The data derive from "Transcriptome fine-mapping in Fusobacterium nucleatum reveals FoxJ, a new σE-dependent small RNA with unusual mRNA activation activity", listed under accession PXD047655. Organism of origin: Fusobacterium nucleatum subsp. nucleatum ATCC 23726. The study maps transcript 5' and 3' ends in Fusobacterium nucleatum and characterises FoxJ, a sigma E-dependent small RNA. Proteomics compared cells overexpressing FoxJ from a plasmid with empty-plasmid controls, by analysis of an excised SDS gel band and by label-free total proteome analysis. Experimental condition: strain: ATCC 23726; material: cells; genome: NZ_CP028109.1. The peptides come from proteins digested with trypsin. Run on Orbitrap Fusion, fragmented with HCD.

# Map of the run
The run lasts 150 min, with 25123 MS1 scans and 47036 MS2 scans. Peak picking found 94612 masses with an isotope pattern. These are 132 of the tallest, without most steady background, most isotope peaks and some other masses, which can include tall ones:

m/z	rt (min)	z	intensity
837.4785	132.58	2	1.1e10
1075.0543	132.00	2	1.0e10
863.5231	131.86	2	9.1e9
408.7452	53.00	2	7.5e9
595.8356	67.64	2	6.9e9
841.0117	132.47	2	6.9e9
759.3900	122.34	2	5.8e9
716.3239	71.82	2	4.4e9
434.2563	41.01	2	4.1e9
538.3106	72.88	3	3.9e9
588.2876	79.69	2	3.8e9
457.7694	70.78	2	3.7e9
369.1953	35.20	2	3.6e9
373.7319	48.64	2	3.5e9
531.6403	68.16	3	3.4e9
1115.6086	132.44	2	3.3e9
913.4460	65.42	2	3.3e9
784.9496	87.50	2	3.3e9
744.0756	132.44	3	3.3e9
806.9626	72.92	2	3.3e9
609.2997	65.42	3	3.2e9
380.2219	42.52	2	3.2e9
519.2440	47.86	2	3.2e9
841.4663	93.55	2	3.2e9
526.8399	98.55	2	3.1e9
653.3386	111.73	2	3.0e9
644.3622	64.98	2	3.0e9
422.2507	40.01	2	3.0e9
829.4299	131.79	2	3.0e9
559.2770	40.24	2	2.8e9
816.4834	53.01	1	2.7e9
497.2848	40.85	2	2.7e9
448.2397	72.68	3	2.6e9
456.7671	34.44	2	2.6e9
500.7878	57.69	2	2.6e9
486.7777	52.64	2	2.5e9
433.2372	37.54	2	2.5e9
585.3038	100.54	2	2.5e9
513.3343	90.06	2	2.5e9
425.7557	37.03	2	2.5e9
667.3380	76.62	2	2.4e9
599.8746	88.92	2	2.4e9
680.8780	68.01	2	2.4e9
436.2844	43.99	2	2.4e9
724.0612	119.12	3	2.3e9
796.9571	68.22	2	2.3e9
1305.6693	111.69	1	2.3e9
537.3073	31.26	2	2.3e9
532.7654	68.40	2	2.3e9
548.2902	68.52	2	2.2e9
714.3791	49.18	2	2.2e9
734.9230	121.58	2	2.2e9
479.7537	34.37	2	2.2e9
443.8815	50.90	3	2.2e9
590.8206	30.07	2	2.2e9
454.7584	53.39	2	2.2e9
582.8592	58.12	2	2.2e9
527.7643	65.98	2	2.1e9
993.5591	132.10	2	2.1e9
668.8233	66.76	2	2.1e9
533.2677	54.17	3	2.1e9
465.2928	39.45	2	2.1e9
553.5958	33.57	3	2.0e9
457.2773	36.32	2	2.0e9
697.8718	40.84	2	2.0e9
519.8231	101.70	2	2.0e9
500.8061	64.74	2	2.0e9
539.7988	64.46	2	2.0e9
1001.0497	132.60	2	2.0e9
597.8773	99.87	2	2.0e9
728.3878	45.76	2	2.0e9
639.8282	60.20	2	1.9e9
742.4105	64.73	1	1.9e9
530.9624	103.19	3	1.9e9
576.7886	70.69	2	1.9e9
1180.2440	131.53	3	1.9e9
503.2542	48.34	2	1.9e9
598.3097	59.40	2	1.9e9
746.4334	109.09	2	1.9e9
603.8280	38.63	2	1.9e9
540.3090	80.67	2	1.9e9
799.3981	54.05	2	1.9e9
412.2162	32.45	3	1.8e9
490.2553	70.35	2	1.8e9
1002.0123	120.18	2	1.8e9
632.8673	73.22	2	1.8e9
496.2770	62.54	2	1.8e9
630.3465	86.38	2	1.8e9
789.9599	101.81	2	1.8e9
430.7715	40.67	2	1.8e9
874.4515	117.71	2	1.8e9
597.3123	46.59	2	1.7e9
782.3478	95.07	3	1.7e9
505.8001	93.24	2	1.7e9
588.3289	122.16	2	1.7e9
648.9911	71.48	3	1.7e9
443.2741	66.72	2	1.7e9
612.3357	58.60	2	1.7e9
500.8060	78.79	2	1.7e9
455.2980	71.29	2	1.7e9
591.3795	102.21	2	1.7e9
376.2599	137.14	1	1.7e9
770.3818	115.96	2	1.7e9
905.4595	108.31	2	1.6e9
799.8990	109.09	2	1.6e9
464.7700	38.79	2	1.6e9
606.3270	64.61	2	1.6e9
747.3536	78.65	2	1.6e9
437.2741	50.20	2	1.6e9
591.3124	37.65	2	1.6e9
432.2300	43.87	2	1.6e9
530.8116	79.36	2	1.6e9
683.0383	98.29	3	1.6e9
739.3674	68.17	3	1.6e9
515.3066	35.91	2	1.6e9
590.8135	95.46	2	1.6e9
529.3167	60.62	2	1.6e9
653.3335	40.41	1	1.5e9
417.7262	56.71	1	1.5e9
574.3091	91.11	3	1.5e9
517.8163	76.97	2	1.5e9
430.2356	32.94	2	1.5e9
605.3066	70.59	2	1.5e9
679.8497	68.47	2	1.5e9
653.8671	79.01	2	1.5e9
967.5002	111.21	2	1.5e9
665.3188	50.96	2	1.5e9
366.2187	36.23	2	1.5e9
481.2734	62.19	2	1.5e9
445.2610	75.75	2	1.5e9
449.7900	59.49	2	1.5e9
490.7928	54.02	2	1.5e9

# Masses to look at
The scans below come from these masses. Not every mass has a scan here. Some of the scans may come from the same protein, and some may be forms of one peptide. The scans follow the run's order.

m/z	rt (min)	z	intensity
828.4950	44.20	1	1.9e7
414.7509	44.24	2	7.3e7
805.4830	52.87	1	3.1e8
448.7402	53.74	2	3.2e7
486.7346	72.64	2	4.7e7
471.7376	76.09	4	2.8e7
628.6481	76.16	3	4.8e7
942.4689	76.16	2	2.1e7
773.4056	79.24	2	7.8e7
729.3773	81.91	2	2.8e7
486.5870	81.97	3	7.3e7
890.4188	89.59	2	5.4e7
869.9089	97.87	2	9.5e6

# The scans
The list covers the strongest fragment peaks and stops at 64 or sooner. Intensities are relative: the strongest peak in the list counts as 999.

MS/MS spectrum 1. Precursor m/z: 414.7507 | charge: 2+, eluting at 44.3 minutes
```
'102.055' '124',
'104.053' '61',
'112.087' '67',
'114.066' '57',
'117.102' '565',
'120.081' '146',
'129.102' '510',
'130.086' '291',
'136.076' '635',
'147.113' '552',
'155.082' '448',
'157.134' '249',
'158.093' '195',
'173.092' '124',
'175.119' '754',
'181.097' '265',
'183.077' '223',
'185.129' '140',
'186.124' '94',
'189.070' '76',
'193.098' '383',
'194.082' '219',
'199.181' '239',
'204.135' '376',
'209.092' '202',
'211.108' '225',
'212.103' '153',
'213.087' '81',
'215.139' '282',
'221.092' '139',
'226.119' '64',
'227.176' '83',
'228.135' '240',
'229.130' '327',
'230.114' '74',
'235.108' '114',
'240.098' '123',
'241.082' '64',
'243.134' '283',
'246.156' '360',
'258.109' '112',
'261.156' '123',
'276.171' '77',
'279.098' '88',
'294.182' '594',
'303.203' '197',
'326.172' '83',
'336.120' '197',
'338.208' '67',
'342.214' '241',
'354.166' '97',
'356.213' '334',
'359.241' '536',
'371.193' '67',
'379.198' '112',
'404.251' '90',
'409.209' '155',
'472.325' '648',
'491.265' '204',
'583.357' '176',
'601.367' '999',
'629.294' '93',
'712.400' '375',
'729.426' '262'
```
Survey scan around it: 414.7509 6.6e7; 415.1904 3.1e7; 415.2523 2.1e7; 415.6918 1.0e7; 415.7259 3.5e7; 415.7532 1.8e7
Top candidate: VQEILAR
Confidence: confident
From: FAD dependent oxidoreductase (glpO, D5RC44)
Assignments: 102.055 immonium E | 112.087 immonium R-NH3 | 158.093 y1-NH3 | 175.119 y1 | 211.108 b2-NH3 | 228.135 b2 | 229.130 y2-NH3 | 246.156 y2 | 342.214 y3-NH3 | 356.213 y6-H2O(2+) | 359.241 y3 | 371.193 internal QEI | 472.325 y4 | 583.357 y5-H2O | 601.367 y5 | 712.400 y6-NH3 | 729.426 y6

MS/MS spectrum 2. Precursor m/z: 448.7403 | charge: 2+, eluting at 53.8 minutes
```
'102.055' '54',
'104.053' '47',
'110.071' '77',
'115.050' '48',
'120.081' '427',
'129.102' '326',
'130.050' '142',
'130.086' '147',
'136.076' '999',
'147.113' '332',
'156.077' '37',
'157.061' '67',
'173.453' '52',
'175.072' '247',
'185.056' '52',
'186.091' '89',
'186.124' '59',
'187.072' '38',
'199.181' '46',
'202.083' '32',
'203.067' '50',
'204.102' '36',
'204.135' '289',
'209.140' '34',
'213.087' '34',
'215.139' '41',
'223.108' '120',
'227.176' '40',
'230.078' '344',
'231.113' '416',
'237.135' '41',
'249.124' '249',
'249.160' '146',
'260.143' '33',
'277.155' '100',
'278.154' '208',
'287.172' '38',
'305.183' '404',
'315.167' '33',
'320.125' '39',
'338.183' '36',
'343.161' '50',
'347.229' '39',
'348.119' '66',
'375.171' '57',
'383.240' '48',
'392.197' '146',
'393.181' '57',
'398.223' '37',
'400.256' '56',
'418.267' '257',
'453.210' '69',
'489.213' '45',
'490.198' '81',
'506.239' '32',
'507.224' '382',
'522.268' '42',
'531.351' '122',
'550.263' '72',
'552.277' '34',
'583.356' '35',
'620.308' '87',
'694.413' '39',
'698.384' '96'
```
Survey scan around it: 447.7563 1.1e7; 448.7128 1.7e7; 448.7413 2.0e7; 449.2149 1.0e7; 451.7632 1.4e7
Top candidate: DSYILTGK
Confidence: confident
From: FAD dependent oxidoreductase (glpO, D5RC44)
Assignments: 129.102 y1-H2O | 130.086 y1-NH3 | 136.076 immonium Y | 147.113 y1 | 175.072 a2 | 185.056 b2-H2O | 186.124 y2-H2O | 203.067 b2 | 204.135 y2 | 287.172 y3-H2O | 305.183 y3 | 348.119 b3-H2O | 400.256 y4-H2O | 418.267 y4 | 531.351 y5 | 694.413 y6

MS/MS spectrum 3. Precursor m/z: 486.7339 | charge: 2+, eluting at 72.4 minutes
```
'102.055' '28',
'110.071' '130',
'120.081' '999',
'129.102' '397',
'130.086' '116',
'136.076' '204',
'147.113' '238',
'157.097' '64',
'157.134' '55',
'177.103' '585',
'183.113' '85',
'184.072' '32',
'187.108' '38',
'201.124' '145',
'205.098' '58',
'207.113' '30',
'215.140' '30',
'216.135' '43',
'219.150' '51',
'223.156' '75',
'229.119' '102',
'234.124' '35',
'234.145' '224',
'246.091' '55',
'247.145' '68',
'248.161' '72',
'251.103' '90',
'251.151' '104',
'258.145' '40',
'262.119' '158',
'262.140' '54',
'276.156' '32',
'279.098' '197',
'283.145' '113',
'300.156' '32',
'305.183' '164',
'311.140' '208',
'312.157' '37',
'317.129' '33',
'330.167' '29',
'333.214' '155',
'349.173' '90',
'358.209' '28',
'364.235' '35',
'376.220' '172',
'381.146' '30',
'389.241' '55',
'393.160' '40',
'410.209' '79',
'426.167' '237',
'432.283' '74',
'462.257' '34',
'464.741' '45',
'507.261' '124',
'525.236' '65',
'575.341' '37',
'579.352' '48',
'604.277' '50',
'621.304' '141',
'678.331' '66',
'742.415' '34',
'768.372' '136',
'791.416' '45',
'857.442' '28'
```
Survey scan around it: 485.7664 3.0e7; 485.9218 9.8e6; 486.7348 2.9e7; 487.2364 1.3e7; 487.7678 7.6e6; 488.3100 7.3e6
Top candidate: GFFNMAGTK
Confidence: confident
From: FAD dependent oxidoreductase (glpO, D5RC44)
Assignments: 120.081 immonium F | 129.102 y1-H2O | 130.086 y1-NH3 | 147.113 y1 | 177.103 a2 | 205.098 b2 | 234.124 internal FN-CO | 246.091 internal NM | 248.161 y2 | 262.119 internal FN | 305.183 y3 | 317.129 internal NMA | 358.209 y4-H2O | 376.220 y4 | 393.160 internal FNM | 507.261 y5 | 604.277 y6-NH3 | 621.304 y6 | 768.372 y7
Probably mixed in: IDYFVVSK [z=2] - 229.119 b2 | 234.145 y2 | 333.214 y3 | 432.283 y4 | 579.352 y5 | 742.415 y6 | 857.442 y7

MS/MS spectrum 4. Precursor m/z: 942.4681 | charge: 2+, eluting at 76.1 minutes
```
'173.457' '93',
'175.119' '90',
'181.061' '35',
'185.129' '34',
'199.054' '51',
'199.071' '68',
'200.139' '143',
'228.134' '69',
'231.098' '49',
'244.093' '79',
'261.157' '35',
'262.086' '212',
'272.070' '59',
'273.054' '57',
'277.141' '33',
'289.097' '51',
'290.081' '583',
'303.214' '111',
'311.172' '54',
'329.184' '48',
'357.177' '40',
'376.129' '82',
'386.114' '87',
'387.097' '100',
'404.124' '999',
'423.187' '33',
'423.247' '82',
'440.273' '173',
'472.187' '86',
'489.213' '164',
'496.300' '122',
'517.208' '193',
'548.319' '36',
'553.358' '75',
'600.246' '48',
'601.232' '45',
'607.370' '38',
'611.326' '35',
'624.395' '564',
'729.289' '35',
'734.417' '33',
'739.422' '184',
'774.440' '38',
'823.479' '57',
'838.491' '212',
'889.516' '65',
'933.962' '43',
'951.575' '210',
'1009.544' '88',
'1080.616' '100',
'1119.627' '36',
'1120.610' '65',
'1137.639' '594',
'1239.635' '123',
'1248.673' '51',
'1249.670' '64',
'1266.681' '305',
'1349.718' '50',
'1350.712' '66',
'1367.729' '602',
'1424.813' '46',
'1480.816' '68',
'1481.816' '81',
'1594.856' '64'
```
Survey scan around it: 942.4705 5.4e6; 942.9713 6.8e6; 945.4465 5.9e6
Top candidate: C[+57.0215]ENITEGEIVDAIHRK
Confidence: confident
From: FAD dependent oxidoreductase (glpO, D5RC44)
Assignments: 185.129 internal AI | 200.139 internal NI-CO | 228.134 internal NI | 231.098 internal TE | 244.093 internal EN | 262.086 a2 | 272.070 b2-H2O | 290.081 b2 | 303.214 y2 | 311.172 internal NIT-H2O | 329.184 internal NIT | 357.177 internal ENI | 376.129 a3 | 386.114 b3-H2O | 387.097 b3-NH3 | 404.124 b3 | 423.247 y3-NH3 | 440.273 y3 | 489.213 a4 | 517.208 b4 | 553.358 y4 | 600.246 b5-H2O | 601.232 b5-NH3 | 607.370 y5-NH3 | 624.395 y5 | 729.289 b6-H2O | 739.422 y6 | 838.491 y7 | 933.962 parent-NH3(2+) | 951.575 y8 | 1080.616 y9 | 1119.627 y10-H2O | 1120.610 y10-NH3 | 1137.639 y10 | 1248.673 y11-H2O | 1249.670 y11-H2O isotope | 1266.681 y11 | 1349.718 y12-H2O | 1350.712 y12-NH3 | 1367.729 y12 | 1480.816 y13 | 1481.816 y13 isotope | 1594.856 y14

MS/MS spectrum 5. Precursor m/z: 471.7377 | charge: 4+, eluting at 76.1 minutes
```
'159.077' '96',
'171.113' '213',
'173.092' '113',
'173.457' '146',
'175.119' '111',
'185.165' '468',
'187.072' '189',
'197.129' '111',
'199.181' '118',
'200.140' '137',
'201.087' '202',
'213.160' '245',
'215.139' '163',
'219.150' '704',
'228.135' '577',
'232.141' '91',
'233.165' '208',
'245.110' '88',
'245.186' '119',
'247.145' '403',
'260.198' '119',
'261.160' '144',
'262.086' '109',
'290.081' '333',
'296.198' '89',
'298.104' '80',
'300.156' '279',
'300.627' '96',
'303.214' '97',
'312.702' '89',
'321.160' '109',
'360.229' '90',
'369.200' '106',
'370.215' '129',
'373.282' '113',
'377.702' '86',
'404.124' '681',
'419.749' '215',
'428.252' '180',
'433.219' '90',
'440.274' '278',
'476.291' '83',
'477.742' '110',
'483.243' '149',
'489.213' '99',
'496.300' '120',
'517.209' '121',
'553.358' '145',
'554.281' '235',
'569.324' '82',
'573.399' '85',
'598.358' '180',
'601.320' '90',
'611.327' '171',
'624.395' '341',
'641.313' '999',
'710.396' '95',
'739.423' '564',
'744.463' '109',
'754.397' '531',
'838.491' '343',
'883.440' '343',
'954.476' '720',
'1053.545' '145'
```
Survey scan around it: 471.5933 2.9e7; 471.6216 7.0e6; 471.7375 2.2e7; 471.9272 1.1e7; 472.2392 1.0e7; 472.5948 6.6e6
Same neutral mass as scan 4, at another charge and at about the same time. Recurring here: that scan's b3, b4, y2, y3, y4, y5, y6 and y7.
Top candidate: C[+57.0215]ENITEGEIVDAIHRK
Confidence: confident
From: FAD dependent oxidoreductase (glpO, D5RC44)
Assignments: 247.145 y6(3+) | 262.086 a2 | 290.081 b2 | 300.156 internal GEI | 303.214 y2 | 312.702 y5(2+) | 370.215 y6(2+) | 404.124 b3 | 419.749 y7(2+) | 440.274 y3 | 476.291 y8(2+) | 489.213 a4 | 517.209 b4 | 553.358 y4 | 569.324 y10(2+) | 624.395 y5 | 739.423 y6 | 838.491 y7
Probably mixed in: KGIELGAGNSILIK [z=3] - 260.198 y2 | 373.282 y3 | 428.252 b4 | 573.399 y5 | 598.358 b6 | 744.463 y7

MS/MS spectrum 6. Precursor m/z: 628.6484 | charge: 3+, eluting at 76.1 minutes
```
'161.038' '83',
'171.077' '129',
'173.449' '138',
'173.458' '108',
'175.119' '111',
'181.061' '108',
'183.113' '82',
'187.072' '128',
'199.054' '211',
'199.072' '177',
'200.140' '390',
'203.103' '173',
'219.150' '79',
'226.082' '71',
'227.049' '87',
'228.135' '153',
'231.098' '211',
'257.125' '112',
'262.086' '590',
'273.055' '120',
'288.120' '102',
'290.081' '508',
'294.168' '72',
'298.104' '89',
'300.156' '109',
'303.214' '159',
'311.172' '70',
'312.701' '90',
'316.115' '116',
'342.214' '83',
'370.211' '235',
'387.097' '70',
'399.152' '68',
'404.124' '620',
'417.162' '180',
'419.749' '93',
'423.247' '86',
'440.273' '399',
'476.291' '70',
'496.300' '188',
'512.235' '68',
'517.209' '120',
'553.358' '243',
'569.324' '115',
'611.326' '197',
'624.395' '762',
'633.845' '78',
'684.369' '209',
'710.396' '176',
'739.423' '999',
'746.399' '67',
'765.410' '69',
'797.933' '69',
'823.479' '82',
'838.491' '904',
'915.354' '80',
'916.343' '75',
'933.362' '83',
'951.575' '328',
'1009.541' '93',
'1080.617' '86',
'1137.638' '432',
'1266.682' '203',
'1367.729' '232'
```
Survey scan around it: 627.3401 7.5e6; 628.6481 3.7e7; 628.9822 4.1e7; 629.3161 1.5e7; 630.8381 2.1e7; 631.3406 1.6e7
The same neutral mass as scan 5, in a different charge state and at about the same time. Shared peaks include scan 5's y5, y5(2+), y6, y6(2+), y7, y7(2+), y8(2+) and y10(2+).
Top candidate: C[+57.0215]ENITEGEIVDAIHRK
Confidence: confident
From: FAD dependent oxidoreductase (glpO, D5RC44)
Assignments: 187.072 internal EG | 200.140 internal NI-CO | 203.103 internal TE-CO | 228.135 internal NI | 231.098 internal TE | 262.086 a2 | 288.120 internal TEG | 290.081 b2 | 294.168 internal HR | 298.104 internal EGE-H2O | 300.156 internal GEI | 303.214 y2 | 312.701 y5(2+) | 316.115 internal EGE | 370.211 y6(2+) | 387.097 b3-NH3 | 404.124 b3 | 417.162 internal TEGE | 419.749 y7(2+) | 423.247 y3-NH3 | 440.273 y3 | 476.291 y8(2+) | 517.209 b4 | 553.358 y4 | 569.324 y10(2+) | 624.395 y5 | 633.845 y11(2+) | 684.369 y12(2+) | 739.423 y6 | 797.933 y14(2+) | 838.491 y7 | 915.354 b8-H2O | 916.343 b8-NH3 | 933.362 b8 | 951.575 y8 | 1080.617 y9 | 1137.638 y10 | 1266.682 y11 | 1367.729 y12

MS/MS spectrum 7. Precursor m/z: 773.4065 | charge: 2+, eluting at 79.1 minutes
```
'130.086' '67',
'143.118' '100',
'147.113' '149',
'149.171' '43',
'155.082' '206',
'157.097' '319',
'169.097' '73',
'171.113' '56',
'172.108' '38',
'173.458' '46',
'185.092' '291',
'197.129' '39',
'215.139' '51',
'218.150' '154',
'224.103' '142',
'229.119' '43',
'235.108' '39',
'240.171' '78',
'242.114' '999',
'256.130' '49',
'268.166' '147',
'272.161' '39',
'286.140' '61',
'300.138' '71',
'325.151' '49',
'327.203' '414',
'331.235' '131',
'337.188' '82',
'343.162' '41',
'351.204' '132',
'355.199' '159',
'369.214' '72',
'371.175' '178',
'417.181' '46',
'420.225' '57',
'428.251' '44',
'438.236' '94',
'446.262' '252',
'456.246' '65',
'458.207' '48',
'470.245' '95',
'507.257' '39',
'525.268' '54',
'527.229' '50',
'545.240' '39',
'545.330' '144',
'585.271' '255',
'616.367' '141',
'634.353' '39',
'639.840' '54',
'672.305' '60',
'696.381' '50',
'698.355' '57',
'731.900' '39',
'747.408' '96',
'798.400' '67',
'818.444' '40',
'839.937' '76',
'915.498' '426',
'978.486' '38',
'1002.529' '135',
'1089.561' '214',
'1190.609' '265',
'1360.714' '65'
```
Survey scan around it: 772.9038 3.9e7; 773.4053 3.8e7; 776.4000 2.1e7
Top candidate: SPGLTSSPAMAVDLAK picked at isotope +1
Confidence: confident
From: FAD dependent oxidoreductase (glpO, D5RC44)
Assignments: 130.086 y1-NH3 | 143.118 internal GL-CO | 147.113 y1 | 155.082 internal PG | 157.097 a2 | 169.097 internal PA | 171.113 internal GL | 185.092 b2 | 197.129 internal LT-H2O | 215.139 internal LT | 218.150 y2 | 224.103 b3-H2O | 229.119 internal DL | 242.114 b3 | 256.130 internal SPA | 268.166 internal PGL | 272.161 internal GLT | 286.140 internal AVD | 300.138 internal PAM | 327.203 a4 | 331.235 y3 | 337.188 b4-H2O | 343.162 internal SSPA | 355.199 b4 | 369.214 internal PGLT | 371.175 internal PAMA | 417.181 internal MAVD | 428.251 y4-H2O | 438.236 b5-H2O | 446.262 y4 | 456.246 b5 | 470.245 internal PAMAV | 525.268 b6-H2O | 545.330 y5 | 585.271 internal PAMAVD | 616.367 y6 | 747.408 y7 | 798.400 b9 | 818.444 y8 | 915.498 y9 | 1002.529 y10 | 1089.561 y11 | 1190.609 y12 | 1360.714 y14

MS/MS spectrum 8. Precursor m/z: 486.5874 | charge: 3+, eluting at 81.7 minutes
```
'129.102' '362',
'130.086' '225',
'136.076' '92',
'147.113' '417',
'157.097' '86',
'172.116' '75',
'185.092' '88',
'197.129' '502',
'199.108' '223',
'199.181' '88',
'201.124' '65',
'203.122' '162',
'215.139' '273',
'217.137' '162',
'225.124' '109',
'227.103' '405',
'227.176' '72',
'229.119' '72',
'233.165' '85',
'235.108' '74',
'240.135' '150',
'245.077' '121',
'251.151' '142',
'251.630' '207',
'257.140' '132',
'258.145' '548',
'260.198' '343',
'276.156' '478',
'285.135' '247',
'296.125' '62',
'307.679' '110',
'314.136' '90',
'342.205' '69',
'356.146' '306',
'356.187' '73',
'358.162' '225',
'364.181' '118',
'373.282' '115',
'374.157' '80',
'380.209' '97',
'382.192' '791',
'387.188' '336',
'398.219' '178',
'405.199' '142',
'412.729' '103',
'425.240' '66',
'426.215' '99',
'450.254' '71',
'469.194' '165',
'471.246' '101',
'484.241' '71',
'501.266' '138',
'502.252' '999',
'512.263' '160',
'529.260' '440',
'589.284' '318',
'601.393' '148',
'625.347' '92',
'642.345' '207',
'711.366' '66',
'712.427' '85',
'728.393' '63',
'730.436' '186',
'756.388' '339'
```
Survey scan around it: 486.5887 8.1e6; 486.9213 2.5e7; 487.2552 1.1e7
Top candidate: MIHFINLSPEEK
Confidence: confident
From: FAD dependent oxidoreductase (glpO, D5RC44)
Assignments: 129.102 y1-H2O | 130.086 y1-NH3 | 147.113 y1 | 157.097 internal SP-CO | 185.092 internal SP | 199.108 internal PE-CO | 201.124 internal LS | 217.137 a2 | 227.103 internal PE | 251.151 internal IH | 251.630 y4(2+) | 257.140 internal HF-CO | 258.145 y2-H2O | 276.156 y2 | 285.135 internal HF | 296.125 internal SPE-H2O | 314.136 internal SPE | 356.146 internal PEE | 364.181 b3-H2O | 382.192 b3 | 387.188 y3-H2O | 398.219 internal IHF | 405.199 y3 | 484.241 y4-H2O | 501.266 a4 | 502.252 y4 | 512.263 internal HFIN | 529.260 b4 | 589.284 y5 | 642.345 b5 | 728.393 a6 | 756.388 b6

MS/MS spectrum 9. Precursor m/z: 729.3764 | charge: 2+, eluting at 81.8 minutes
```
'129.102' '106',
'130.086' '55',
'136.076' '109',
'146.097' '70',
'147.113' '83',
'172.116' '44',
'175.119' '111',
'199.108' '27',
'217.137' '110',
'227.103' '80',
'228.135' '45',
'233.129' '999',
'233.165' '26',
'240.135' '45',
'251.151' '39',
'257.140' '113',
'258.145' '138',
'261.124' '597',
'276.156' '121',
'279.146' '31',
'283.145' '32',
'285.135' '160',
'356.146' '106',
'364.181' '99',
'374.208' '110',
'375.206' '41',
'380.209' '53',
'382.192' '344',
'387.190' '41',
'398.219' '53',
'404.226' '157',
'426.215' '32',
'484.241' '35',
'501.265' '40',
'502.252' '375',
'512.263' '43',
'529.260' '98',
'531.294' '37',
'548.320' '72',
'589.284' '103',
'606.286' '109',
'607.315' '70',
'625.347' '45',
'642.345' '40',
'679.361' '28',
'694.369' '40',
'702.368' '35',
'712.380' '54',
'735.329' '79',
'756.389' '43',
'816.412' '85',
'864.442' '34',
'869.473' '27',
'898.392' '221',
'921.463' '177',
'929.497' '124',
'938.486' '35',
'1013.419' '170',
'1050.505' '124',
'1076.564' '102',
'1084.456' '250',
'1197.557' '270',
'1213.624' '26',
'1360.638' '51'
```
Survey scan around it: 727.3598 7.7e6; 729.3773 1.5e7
The same neutral mass as scan 8, in a different charge state and at about the same time. The peaks in common include that scan's b3, b4, b5, b6, y1, y2, y4 and y5.
Top candidate: MIHFINLSPEEK
Confidence: confident
From: FAD dependent oxidoreductase (glpO, D5RC44)
Assignments: 129.102 y1-H2O | 130.086 y1-NH3 | 147.113 y1 | 217.137 a2 | 258.145 y2-H2O | 276.156 y2 | 356.146 internal PEE | 364.181 b3-H2O | 375.206 internal FIN | 382.192 b3 | 387.190 y3-H2O | 398.219 internal IHF | 484.241 y4-H2O | 501.265 a4 | 502.252 y4 | 512.263 internal HFIN | 529.260 b4 | 589.284 y5 | 607.315 y10(2+) | 642.345 b5 | 702.368 y6 | 756.389 b6 | 816.412 y7 | 869.473 b7 | 929.497 y8 | 938.486 b8-H2O | 1076.564 y9 | 1213.624 y10

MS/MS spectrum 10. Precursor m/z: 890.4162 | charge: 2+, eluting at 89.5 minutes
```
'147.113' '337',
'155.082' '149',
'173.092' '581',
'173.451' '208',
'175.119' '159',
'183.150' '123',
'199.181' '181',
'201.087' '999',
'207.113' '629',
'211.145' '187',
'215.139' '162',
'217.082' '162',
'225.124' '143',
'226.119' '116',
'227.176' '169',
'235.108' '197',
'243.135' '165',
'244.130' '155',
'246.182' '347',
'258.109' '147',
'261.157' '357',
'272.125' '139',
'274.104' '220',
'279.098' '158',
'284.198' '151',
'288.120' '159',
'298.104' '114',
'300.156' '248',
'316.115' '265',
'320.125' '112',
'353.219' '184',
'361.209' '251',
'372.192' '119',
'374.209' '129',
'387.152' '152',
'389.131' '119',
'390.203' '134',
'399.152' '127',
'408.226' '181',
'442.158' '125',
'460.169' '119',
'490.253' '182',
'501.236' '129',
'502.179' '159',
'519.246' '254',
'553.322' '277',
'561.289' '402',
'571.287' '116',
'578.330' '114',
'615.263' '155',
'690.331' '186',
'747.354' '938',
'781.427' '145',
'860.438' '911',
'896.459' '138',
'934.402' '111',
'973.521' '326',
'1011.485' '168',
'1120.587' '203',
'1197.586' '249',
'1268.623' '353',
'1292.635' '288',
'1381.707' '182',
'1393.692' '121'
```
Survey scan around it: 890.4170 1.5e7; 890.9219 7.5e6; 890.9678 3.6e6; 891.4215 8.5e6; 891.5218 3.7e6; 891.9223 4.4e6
Top candidate: AEADTGDFILGEAEDVK
Confidence: confident
From: FAD dependent oxidoreductase (glpO, D5RC44)
Assignments: 147.113 y1 | 173.092 a2 | 199.181 internal IL-CO | 201.087 b2 | 217.082 internal DT | 227.176 internal IL | 244.130 a3 | 246.182 y2 | 258.109 internal GEA | 272.125 b3 | 274.104 internal DTG | 284.198 internal ILG | 288.120 internal ADT | 298.104 internal EAD-H2O | 300.156 internal LGE | 316.115 internal EAD | 320.125 internal GDF | 361.209 y3 | 387.152 b4 | 389.131 internal DTGD | 490.253 y4 | 561.289 y5 | 690.331 y6 | 747.354 y7 | 860.438 y8 | 973.521 y9 | 1120.587 y10 | 1292.635 y12 | 1393.692 y13

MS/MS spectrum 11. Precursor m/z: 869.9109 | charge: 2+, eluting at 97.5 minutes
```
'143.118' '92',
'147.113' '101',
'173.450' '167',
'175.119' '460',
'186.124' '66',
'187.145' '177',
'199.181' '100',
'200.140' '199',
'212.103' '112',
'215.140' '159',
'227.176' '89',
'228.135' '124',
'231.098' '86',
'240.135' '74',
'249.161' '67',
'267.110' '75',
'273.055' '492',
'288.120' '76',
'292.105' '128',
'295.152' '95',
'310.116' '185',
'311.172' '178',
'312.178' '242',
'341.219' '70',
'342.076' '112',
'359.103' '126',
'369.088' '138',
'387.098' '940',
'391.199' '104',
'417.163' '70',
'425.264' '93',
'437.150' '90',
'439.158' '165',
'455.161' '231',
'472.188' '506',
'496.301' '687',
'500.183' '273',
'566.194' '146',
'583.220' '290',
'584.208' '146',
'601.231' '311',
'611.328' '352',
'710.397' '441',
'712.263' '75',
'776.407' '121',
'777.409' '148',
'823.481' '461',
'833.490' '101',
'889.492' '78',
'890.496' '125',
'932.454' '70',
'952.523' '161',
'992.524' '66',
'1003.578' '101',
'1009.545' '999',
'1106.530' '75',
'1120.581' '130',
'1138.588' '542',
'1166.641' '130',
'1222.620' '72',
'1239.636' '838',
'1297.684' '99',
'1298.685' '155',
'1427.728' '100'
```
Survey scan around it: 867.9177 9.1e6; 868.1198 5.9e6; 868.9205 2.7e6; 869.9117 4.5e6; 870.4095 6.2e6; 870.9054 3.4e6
Top candidate: C[+39.9949]ENITEGEIVDAIHR
Confidence: leaning
From: FAD dependent oxidoreductase (glpO, D5RC44), if the peptide is right
Assignments: 175.119 y1 | 187.145 internal IT-CO | 200.140 internal NI-CO | 215.140 internal IT | 228.135 internal NI | 231.098 internal TE | 273.055 b2 | 288.120 internal TEG | 295.152 y2-NH3 | 312.178 y2 | 359.103 a3 | 369.088 b3-H2O | 387.098 b3 | 417.163 internal TEGE | 425.264 y3 | 472.188 a4 | 496.301 y4 | 500.183 b4 | 583.220 b5-H2O | 584.208 b5-NH3 | 601.231 b5 | 611.328 y5 | 710.397 y6 | 712.263 b6-H2O | 823.481 y7 | 952.523 y8 | 992.524 y9-NH3 | 1009.545 y9 | 1120.581 y10-H2O | 1138.588 y10 | 1222.620 y11-NH3 | 1239.636 y11

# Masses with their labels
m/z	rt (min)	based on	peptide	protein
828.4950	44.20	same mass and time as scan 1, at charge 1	VQEILAR	glpO
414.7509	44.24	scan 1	VQEILAR	glpO
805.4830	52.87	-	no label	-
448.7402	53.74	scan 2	DSYILTGK	glpO
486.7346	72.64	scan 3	GFFNMAGTK	glpO
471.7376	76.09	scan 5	C[+57.0215]ENITEGEIVDAIHRK	glpO
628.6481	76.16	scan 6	C[+57.0215]ENITEGEIVDAIHRK	glpO
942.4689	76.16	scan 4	C[+57.0215]ENITEGEIVDAIHRK	glpO
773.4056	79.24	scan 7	SPGLTSSPAMAVDLAK picked at isotope +1	glpO
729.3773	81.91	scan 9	MIHFINLSPEEK	glpO
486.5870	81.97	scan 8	MIHFINLSPEEK	glpO
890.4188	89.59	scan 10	AEADTGDFILGEAEDVK	glpO
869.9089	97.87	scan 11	C[+39.9949]ENITEGEIVDAIHR (uncertain)	glpO, if the peptide is right

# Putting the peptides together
- Scans 1, 2, 3, 4, 5, 6, 7, 8, 9 and 10: 7 peptides of FAD dependent oxidoreductase (glpO, D5RC44). These scans cover residues 334-375, 396-407, 424-439, 468-474 and 489-496 of its 498 residues. Scan 11 may belong here too.